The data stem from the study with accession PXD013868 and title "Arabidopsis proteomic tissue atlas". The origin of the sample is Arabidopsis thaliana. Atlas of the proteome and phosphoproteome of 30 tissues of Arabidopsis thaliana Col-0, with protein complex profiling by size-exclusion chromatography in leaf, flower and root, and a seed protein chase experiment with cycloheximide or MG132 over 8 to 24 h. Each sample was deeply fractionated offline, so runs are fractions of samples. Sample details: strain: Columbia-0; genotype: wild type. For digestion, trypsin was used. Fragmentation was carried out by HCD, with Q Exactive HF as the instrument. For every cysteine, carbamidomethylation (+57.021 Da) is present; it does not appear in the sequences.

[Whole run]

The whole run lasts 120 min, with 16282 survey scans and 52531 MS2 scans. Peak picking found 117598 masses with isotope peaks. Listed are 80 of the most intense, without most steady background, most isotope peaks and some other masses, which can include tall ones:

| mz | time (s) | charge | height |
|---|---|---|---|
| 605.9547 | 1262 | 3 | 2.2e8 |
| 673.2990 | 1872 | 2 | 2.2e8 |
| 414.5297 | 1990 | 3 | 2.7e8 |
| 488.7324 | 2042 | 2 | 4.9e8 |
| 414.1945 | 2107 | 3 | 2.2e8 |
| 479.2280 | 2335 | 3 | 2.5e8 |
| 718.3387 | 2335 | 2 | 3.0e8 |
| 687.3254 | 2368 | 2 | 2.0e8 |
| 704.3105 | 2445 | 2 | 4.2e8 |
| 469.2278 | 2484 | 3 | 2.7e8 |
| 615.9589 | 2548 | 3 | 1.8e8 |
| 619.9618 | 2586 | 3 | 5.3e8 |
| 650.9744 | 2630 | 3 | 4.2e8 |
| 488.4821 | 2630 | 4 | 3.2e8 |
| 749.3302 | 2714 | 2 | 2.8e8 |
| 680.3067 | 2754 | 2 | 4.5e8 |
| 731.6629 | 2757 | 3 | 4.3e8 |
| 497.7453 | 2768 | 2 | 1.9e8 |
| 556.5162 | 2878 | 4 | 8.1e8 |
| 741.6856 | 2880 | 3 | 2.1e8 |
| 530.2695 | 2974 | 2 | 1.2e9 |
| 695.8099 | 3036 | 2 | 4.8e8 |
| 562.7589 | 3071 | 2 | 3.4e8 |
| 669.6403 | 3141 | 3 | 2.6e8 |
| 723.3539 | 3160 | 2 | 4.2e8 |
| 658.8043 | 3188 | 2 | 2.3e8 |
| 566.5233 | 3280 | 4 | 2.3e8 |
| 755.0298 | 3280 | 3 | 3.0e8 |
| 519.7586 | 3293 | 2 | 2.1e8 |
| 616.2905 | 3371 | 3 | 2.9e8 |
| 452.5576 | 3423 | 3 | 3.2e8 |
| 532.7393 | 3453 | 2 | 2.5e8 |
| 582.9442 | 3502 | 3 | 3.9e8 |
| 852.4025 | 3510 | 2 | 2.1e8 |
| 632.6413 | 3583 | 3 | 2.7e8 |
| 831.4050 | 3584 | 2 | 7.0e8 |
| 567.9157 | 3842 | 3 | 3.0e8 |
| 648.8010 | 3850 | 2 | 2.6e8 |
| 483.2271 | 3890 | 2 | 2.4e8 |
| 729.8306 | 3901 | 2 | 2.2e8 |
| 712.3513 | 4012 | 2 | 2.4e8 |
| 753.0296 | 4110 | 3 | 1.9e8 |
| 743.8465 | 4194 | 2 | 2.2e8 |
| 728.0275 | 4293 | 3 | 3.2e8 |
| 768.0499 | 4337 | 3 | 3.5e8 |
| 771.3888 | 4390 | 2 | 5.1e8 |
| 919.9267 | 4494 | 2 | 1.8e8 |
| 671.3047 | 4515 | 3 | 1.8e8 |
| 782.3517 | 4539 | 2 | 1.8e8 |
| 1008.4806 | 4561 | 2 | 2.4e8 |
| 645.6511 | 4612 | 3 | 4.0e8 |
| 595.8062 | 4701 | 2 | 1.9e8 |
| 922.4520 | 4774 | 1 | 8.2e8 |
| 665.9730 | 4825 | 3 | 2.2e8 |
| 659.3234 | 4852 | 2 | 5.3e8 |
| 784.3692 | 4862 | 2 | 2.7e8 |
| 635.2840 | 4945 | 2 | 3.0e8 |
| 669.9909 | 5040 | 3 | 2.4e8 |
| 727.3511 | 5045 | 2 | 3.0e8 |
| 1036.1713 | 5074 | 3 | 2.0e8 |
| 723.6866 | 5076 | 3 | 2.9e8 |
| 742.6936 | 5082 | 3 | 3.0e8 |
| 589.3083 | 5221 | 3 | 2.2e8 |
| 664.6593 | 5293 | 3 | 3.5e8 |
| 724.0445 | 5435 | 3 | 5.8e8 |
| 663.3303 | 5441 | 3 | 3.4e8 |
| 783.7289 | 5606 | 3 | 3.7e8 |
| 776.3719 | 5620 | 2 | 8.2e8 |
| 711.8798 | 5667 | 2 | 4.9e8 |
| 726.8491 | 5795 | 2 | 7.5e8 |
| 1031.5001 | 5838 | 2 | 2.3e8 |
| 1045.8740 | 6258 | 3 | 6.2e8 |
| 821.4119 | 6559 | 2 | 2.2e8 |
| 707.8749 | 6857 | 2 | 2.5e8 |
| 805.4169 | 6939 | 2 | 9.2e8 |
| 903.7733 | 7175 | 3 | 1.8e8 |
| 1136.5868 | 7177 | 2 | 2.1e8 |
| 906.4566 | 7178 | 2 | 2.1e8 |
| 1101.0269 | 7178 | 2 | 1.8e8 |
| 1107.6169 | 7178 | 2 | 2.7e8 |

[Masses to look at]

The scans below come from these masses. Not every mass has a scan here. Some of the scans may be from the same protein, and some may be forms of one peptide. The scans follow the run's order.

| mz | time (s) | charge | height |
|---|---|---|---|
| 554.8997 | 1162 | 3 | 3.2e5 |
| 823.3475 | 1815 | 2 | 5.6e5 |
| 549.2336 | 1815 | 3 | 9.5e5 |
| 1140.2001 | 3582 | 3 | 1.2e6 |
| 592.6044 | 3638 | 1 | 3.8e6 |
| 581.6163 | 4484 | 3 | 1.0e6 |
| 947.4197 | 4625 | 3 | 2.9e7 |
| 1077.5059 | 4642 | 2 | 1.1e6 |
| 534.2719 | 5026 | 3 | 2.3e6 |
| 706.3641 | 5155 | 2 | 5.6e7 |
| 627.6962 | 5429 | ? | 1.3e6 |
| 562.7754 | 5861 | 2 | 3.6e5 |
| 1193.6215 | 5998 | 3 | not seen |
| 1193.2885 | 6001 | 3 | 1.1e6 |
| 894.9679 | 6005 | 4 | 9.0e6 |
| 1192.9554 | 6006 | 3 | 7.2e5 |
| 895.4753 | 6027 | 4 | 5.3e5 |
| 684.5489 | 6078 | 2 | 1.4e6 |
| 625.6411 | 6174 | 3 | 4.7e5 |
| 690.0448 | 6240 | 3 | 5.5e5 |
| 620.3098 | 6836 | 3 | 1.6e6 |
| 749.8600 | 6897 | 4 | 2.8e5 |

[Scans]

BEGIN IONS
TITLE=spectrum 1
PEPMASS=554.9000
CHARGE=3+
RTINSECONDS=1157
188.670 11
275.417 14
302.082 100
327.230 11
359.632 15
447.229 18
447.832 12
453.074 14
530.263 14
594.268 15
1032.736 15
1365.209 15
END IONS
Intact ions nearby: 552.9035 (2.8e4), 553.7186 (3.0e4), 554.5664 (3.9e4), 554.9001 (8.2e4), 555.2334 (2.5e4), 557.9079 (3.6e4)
Top candidate: HEDENAGDTVM[+15.9949]GQSR via the M+1 peak, probability 0.60
What each peak is: 447.229 (y4), 594.268 (y5)

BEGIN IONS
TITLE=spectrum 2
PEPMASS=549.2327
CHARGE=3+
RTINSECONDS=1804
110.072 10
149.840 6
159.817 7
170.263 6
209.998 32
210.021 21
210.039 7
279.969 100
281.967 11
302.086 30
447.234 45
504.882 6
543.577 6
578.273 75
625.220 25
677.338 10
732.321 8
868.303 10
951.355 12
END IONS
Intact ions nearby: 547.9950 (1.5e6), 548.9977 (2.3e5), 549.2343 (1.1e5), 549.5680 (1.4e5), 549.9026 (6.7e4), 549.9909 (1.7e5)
Top candidate: HEDENAGDTVMGQSR, probability 0.90
What each peak is: 110.072 (immonium H), 447.234 (y4), 578.273 (y5), 625.220 (b5), 677.338 (y6), 868.303 (b8), 951.355 (b9-H2O)

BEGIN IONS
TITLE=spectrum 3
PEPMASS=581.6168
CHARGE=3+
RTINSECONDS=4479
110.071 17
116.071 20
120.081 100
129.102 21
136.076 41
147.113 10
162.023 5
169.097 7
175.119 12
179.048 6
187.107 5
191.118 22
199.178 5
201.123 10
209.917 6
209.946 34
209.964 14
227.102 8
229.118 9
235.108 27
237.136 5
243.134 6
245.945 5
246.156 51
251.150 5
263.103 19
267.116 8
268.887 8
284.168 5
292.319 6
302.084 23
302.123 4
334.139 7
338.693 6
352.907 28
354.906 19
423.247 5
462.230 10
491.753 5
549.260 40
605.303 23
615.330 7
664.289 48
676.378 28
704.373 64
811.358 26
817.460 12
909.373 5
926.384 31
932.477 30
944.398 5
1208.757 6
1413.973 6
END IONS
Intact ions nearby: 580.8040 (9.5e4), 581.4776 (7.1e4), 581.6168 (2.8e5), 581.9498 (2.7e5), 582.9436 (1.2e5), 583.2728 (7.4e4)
Top candidate: LRDYGVLDFDSTDAR, probability 0.99
What each peak is: 120.081 (immonium F), 136.076 (immonium Y), 175.119 (y1), 201.123 (LD-CO internal), 229.118 (LD internal), 235.108 (DF-CO internal), 246.156 (y2), 263.103 (DF internal), 462.230 (y4), 549.260 (y5), 605.303 (b5), 664.289 (y6), 676.378 (a6), 704.373 (b6), 811.358 (y7), 817.460 (b7), 926.384 (y8), 932.477 (b8)

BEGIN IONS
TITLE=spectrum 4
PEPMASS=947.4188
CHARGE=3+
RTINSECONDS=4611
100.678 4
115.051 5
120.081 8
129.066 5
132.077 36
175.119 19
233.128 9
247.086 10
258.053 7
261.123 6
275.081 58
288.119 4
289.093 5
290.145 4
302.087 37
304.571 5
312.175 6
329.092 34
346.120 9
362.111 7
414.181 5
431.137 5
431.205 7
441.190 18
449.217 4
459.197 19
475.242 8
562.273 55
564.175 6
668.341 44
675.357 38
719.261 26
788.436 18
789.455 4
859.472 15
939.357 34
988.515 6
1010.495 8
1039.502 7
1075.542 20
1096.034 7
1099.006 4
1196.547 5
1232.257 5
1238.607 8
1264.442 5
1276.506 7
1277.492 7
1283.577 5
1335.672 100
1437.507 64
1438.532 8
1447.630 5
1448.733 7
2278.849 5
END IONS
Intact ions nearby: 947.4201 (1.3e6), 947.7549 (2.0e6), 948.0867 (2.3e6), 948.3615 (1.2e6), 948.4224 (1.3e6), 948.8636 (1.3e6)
Top candidate: NCSSDSNGPDTEQLPYSEALISYHR, probability 0.99
What each peak is: 175.119 (y1), 233.128 (PY-CO internal), 247.086 (a2), 258.053 (b2-NH3), 261.123 (PY internal), 275.081 (b2), 288.119 (SEA internal), 312.175 (y2), 346.120 (DTE internal), 362.111 (b3), 431.137 (b4-H2O), 475.242 (y3), 562.273 (y4), 564.175 (b5), 668.341 (y11(2+)), 675.357 (y5), 788.436 (y6), 859.472 (y7), 988.515 (y8), 1075.542 (y9), 1196.547 (y21(2+)), 1238.607 (y10), 1264.442 (b12), 1283.577 (y23(2+)), 1335.672 (y11), 1448.733 (y12)

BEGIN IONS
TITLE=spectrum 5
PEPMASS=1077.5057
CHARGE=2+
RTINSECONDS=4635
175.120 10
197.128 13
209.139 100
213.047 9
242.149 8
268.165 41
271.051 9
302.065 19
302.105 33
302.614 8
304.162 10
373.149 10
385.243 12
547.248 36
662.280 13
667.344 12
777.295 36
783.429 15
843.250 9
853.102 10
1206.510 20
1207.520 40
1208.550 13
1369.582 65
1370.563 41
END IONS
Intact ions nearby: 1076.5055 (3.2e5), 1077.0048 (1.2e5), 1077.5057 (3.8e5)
Top candidate: ITAVANNVYGCLVDDGGEER via the M+2 peak, probability 0.90
What each peak is: 175.120 (y1), 197.128 (b2-H2O), 242.149 (AVA internal), 268.165 (b3-H2O), 304.162 (y2), 385.243 (b4), 547.248 (y5), 662.280 (y6), 667.344 (b7-NH3), 777.295 (y7), 783.429 (b8), 1206.510 (y11), 1207.520 (y11 isotope), 1369.582 (y12)

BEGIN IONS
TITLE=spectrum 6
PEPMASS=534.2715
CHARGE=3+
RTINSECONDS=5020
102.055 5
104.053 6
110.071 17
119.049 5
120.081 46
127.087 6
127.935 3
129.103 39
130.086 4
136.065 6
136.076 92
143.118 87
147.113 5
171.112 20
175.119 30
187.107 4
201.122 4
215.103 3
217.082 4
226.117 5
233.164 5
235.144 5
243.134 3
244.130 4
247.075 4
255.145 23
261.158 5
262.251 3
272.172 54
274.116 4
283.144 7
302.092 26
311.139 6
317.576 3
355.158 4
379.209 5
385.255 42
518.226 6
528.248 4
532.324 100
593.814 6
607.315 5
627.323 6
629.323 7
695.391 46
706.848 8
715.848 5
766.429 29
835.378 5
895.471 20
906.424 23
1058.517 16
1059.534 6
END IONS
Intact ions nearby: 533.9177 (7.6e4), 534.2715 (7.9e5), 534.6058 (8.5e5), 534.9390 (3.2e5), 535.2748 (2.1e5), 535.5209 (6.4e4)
Top candidate: GLEDKYEAYFLPR, probability 0.99
What each peak is: 102.055 (immonium E), 120.081 (immonium F), 136.076 (immonium Y), 143.118 (a2), 171.112 (b2), 175.119 (y1), 233.164 (FL-CO internal), 243.134 (LE internal), 244.130 (DK internal), 255.145 (y2-NH3), 261.158 (FL internal), 272.172 (y2), 283.144 (YF-CO internal), 311.139 (YF internal), 385.255 (y3), 532.324 (y4), 593.814 (y9(2+)), 695.391 (y5), 706.848 (y11-H2O(2+)), 715.848 (y11(2+)), 766.429 (y6), 835.378 (b7), 895.471 (y7), 906.424 (b8), 1058.517 (y8)

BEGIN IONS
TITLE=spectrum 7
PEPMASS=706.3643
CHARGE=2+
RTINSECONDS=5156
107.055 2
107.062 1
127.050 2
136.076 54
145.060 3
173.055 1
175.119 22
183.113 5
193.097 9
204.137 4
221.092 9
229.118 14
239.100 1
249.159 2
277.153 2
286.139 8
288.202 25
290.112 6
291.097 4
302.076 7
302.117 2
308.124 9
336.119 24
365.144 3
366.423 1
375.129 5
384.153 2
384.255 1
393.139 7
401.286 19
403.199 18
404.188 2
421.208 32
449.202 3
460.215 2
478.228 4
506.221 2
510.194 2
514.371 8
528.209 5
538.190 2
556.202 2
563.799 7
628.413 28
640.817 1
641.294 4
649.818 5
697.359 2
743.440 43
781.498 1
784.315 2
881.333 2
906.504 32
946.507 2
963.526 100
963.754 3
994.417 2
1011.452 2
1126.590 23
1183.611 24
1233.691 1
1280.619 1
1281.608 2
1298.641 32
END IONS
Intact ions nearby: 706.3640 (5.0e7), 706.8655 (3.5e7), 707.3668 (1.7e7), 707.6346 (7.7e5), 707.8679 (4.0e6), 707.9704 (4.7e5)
Top candidate: LN[+0.9840]GYGYDNLILR, probability 0.99
What each peak is: 136.076 (immonium Y), 145.060 (N[+0.9840]G-CO internal), 173.055 (N[+0.9840]G internal), 175.119 (y1), 193.097 (GY-CO internal), 221.092 (GY internal), 229.118 (b2), 286.139 (b3), 288.202 (y2), 336.119 (N[+0.9840]GY internal), 384.153 (YGY internal), 393.139 (YDN internal), 401.286 (y3), 421.208 (a4), 449.202 (b4), 478.228 (a5), 506.221 (b5), 514.371 (y4), 563.799 (y9(2+)), 628.413 (y5), 640.817 (y11-H2O(2+)), 649.818 (y11(2+)), 697.359 (precursor-H2O(2+)), 743.440 (y6), 784.315 (b7), 881.333 (b8-NH3), 906.504 (y7), 946.507 (y8-NH3), 963.526 (y8), 994.417 (b9-NH3), 1011.452 (b9), 1126.590 (y9), 1183.611 (y10), 1280.619 (y11-H2O), 1281.608 (y11-NH3), 1298.641 (y11)

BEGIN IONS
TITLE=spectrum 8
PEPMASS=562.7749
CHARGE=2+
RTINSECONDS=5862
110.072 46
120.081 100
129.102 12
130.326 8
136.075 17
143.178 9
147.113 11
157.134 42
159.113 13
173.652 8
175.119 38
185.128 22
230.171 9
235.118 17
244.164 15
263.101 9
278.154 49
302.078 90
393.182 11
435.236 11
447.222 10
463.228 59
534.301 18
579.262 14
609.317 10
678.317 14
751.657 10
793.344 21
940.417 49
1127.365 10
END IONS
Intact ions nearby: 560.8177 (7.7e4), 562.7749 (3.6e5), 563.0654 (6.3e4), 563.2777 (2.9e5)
Top candidate: LAFDVWDMK, probability 0.99
What each peak is: 120.081 (immonium F), 129.102 (y1-H2O), 147.113 (y1), 157.134 (a2), 185.128 (b2), 263.101 (FD internal), 278.154 (y2), 393.182 (y3), 447.222 (b4), 579.262 (y4), 678.317 (y5), 793.344 (y6), 940.417 (y7)

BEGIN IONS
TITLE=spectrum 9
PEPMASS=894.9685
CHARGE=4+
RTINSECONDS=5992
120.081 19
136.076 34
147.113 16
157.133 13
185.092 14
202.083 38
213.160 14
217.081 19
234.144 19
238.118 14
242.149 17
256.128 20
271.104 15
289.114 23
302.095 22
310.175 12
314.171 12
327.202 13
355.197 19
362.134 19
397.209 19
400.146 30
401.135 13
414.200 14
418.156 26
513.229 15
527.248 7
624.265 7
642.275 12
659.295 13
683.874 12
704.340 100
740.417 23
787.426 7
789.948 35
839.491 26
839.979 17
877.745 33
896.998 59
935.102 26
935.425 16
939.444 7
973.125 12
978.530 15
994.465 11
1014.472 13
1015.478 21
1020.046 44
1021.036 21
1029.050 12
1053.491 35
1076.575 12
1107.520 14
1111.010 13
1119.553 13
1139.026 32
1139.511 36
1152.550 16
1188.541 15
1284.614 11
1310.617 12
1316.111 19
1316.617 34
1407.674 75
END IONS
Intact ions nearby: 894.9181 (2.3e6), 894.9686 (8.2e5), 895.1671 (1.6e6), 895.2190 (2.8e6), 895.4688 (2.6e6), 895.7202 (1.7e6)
Top candidate: VLSSVFEKHPELIVVDYTIPSAVNDNAELYSK, probability 0.99
What each peak is: 120.081 (immonium F), 136.076 (immonium Y), 147.113 (y1), 185.092 (PS internal), 213.160 (b2), 234.144 (y2), 238.118 (PSA-H2O internal), 256.128 (PSA internal), 314.171 (VVD internal), 355.197 (PSAV internal), 397.209 (y3), 527.248 (y9(2+)), 683.874 (b12(2+)), 704.340 (y13(2+)), 740.417 (b13(2+)), 789.948 (b14(2+)), 839.491 (b15(2+)), 896.998 (b16(2+)), 939.444 (y8), 978.530 (b17(2+)), 1020.046 (b18-H2O(2+)), 1029.050 (b18(2+)), 1053.491 (y9), 1152.550 (y10), 1310.617 (y12), 1407.674 (y13)

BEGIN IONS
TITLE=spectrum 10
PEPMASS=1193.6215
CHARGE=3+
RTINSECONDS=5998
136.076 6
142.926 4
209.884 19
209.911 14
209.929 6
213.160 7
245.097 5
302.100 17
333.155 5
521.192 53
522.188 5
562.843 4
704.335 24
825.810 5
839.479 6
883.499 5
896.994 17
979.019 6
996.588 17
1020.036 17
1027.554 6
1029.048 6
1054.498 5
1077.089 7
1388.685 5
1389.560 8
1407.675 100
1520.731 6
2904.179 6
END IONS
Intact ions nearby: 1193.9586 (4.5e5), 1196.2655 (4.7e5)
Top candidate: VLSSVFEKHPELIVVDYTIPSAVNDNAELYSK via the M+2 peak, probability 0.60
What each peak is: 136.076 (immonium Y), 213.160 (b2), 704.335 (y13(2+)), 839.479 (b15(2+)), 896.994 (b16(2+)), 1020.036 (b18-H2O(2+)), 1027.554 (b9), 1029.048 (b18(2+)), 1077.089 (b19-NH3(2+)), 1407.675 (y13)

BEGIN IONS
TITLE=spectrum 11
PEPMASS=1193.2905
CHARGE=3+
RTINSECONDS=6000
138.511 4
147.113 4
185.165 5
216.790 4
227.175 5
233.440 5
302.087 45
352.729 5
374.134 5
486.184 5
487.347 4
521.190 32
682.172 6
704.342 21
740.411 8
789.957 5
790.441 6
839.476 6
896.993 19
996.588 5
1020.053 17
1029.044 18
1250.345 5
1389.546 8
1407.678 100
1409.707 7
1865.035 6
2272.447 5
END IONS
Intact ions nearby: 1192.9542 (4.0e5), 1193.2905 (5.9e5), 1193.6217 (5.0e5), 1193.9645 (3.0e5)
Top candidate: VLSSVFEKHPELIVVDYTIPSAVNDNAELYSK via the M+1 peak, probability 0.60
What each peak is: 147.113 (y1), 185.165 (a2), 227.175 (LI internal), 704.342 (y13(2+)), 740.411 (b13(2+)), 789.957 (b14(2+)), 839.476 (b15(2+)), 896.993 (b16(2+)), 1020.053 (b18-H2O(2+)), 1029.044 (b18(2+)), 1407.678 (y13)

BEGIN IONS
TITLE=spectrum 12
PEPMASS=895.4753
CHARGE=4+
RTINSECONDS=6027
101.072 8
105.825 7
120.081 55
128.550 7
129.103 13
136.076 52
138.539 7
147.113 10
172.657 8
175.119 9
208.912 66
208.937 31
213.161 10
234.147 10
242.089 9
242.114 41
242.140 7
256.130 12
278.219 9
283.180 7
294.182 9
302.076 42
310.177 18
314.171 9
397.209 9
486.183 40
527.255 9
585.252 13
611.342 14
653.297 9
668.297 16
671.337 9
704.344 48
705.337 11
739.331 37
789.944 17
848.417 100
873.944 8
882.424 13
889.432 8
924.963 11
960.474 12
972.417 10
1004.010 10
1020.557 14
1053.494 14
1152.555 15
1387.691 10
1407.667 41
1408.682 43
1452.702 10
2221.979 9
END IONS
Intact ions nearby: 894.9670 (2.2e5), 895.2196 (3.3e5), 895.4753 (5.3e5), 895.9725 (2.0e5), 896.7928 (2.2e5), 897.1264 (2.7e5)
Top candidate: VLSSVFEKHPELIVVDYTIPSAVNDNAELYSK via the M+2 peak, probability 0.90
What each peak is: 120.081 (immonium F), 129.103 (y1-H2O), 136.076 (immonium Y), 147.113 (y1), 213.161 (b2), 234.147 (y2), 256.130 (PSA internal), 314.171 (VVD internal), 397.209 (y3), 527.255 (y9(2+)), 704.344 (y13(2+)), 789.944 (b14(2+)), 1020.557 (b18-NH3(2+)), 1053.494 (y9), 1152.555 (y10), 1407.667 (y13), 1408.682 (y13 isotope)

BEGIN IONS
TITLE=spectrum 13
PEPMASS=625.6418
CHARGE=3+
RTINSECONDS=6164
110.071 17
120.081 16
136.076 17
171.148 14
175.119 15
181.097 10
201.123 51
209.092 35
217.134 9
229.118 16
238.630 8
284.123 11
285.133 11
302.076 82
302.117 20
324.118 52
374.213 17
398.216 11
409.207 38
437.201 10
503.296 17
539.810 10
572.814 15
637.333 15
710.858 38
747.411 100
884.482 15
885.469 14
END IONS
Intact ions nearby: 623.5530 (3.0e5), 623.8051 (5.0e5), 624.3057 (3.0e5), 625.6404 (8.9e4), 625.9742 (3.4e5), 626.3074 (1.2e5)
Top candidate: EPDLM[+15.9949]ELFHPFGAVTR, probability 0.90
What each peak is: 110.071 (immonium H), 120.081 (immonium F), 175.119 (y1), 201.123 (VT internal), 209.092 (b2-H2O), 229.118 (DL internal), 285.133 (FH internal), 324.118 (b3-H2O), 374.213 (y7(2+)), 437.201 (b4-H2O), 503.296 (y5), 572.814 (y10(2+)), 637.333 (y11(2+)), 710.858 (y12(2+)), 747.411 (y7), 884.482 (y8)

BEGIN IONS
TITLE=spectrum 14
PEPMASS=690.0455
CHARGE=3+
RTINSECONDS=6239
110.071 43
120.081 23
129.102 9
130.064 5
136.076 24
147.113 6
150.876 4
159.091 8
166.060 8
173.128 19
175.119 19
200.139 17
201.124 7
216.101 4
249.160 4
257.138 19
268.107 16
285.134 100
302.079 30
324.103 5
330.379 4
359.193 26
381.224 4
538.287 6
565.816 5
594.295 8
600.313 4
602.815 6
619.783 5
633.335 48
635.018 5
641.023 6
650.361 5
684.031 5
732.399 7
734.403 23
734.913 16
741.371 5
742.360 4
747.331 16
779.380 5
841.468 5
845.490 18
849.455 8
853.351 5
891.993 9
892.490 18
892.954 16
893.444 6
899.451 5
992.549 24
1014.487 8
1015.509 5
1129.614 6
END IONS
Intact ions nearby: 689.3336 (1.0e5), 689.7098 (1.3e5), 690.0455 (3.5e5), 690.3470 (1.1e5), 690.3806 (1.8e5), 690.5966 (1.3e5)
Top candidate: FHTTLPAGIHFLVPFVDR via the M+1 peak, probability 0.99
What each peak is: 110.071 (immonium H), 120.081 (immonium F), 175.119 (y1), 257.138 (a2), 285.134 (b2), 538.287 (b10(2+)), 600.313 (b5), 602.815 (b11-H2O(2+)), 633.335 (y5), 650.361 (y11(2+)), 684.031 (precursor-NH3(3+)), 732.399 (y6), 734.403 (y13(2+)), 841.468 (y15(2+)), 845.490 (y7), 891.993 (y16(2+)), 892.490 (y16(2+) isotope), 992.549 (y8), 1129.614 (y9)

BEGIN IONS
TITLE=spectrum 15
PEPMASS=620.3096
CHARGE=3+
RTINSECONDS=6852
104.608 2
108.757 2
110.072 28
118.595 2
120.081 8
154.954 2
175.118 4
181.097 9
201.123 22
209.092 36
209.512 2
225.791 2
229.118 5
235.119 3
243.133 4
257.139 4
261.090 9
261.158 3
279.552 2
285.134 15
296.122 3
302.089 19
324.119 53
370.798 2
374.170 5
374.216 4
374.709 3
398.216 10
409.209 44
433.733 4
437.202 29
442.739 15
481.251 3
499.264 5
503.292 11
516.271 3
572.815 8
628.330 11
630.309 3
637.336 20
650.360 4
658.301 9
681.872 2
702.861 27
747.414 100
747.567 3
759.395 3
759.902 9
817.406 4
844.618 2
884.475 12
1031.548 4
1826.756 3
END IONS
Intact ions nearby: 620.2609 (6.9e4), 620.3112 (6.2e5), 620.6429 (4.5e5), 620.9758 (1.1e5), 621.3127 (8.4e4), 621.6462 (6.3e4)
Against scan 13, the neutral mass is about 16.00 Da lighter. The peaks in common include that scan's y1, y5, y7, y7(2+), y8, y10(2+) and y11(2+). Shifted by that mass, divided by the ion's charge: scan 13's y12(2+) to 702.861.
Top candidate: EPDLMELFHPFGAVTR, probability 0.99
What each peak is: 110.072 (immonium H), 120.081 (immonium F), 175.118 (y1), 201.123 (VT internal), 209.092 (b2-H2O), 229.118 (DL internal), 235.119 (HP internal), 243.133 (EL internal), 257.139 (FH-CO internal), 261.090 (ME internal), 261.158 (LF internal), 285.134 (FH internal), 324.119 (b3-H2O), 374.216 (y7(2+)), 398.216 (LFH internal), 433.733 (y8-H2O(2+)), 437.202 (b4-H2O), 442.739 (y8(2+)), 503.292 (y5), 516.271 (y9(2+)), 572.815 (y10(2+)), 628.330 (y11-H2O(2+)), 637.336 (y11(2+)), 650.360 (y6), 702.861 (y12(2+)), 747.414 (y7), 759.395 (y13(2+)), 884.475 (y8), 1031.548 (y9)

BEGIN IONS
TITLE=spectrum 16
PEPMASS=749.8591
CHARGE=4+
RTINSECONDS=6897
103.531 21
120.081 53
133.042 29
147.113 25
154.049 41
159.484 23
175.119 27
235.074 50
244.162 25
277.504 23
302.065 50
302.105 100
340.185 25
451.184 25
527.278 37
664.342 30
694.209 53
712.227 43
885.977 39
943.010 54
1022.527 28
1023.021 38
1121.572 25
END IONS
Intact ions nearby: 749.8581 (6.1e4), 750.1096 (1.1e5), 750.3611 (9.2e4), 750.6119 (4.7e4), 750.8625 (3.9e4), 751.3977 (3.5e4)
Top candidate: SM[+15.9949]M[+15.9949]DGGTIQCLTSILHVIDLDHPDAPK, probability 0.90
What each peak is: 133.042 (immonium C(cam)), 147.113 (y1), 235.074 (b2), 244.162 (y2), 527.278 (y5), 664.342 (y6), 694.209 (b7-H2O), 712.227 (b7), 885.977 (y16(2+)), 1022.527 (y18(2+)), 1023.021 (y18(2+) isotope)

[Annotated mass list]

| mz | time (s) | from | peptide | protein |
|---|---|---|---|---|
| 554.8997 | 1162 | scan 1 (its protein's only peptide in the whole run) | HEDENAGDTVM[+15.9949]GQSR via the M+1 peak (uncertain) | KRR1 family protein (F4J5D3), if the peptide is right (rests on one peptide) |
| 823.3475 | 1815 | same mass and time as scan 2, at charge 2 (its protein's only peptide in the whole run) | HEDENAGDTVMGQSR | KRR1 family protein (F4J5D3) (rests on one peptide) |
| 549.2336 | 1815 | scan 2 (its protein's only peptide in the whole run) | HEDENAGDTVMGQSR | KRR1 family protein (F4J5D3) (rests on one peptide) |
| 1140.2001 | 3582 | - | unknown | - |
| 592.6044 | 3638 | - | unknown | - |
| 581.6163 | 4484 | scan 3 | LRDYGVLDFDSTDAR | NUP93A |
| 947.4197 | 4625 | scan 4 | NCSSDSNGPDTEQLPYSEALISYHR | UPL1 |
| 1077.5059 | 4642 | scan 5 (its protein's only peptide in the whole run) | ITAVANNVYGCLVDDGGEER via the M+2 peak | SCL8 (rests on one peptide) |
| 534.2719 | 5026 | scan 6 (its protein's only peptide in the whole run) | GLEDKYEAYFLPR | AT5g16950/F2K13_100 (Q9LFK6) (rests on one peptide) |
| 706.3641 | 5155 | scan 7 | LN[+0.9840]GYGYDNLILR | Eukaryotic translation initiation factor 3 subunit G (A0A7G2EKT1) |
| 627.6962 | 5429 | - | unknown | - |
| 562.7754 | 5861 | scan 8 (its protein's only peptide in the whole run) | LAFDVWDMK | At3g25290 (rests on one peptide) |
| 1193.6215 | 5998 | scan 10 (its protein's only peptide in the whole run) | VLSSVFEKHPELIVVDYTIPSAVNDNAELYSK via the M+2 peak (uncertain) | DAPB1, if the peptide is right (rests on one peptide) |
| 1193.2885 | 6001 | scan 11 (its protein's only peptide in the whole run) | VLSSVFEKHPELIVVDYTIPSAVNDNAELYSK via the M+1 peak (uncertain) | DAPB1, if the peptide is right (rests on one peptide) |
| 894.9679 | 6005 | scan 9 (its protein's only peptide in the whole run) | VLSSVFEKHPELIVVDYTIPSAVNDNAELYSK | DAPB1 (rests on one peptide) |
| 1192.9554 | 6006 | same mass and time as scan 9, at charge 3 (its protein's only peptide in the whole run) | VLSSVFEKHPELIVVDYTIPSAVNDNAELYSK | DAPB1 (rests on one peptide) |
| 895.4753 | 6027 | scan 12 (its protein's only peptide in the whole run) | VLSSVFEKHPELIVVDYTIPSAVNDNAELYSK via the M+2 peak | DAPB1 (rests on one peptide) |
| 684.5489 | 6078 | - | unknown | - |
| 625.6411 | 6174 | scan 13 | EPDLM[+15.9949]ELFHPFGAVTR | Eukaryotic translation initiation factor 3 subunit G (A0A7G2EKT1) |
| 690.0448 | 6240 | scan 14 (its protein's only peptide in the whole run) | FHTTLPAGIHFLVPFVDR via the M+1 peak | hypothetical protein (A0A5S9YDZ2) (rests on one peptide) |
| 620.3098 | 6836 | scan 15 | EPDLMELFHPFGAVTR | Eukaryotic translation initiation factor 3 subunit G (A0A7G2EKT1) |
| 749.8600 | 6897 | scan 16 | SM[+15.9949]M[+15.9949]DGGTIQCLTSILHVIDLDHPDAPK | UPL1 |

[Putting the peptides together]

- Scans 4 and 16: 2 peptides of E3 ubiquitin-protein ligase UPL1 (UPL1, Q8GY23). These scans cover residues 464-488 and 1969-1995 of its 3681 residues.
- Scans 7, 13 and 15: 2 peptides of Eukaryotic translation initiation factor 3 subunit G (AT9943_LOCUS10712, A0A7G2EKT1). These scans cover residues 471-486 and 519-530 of its 539 residues.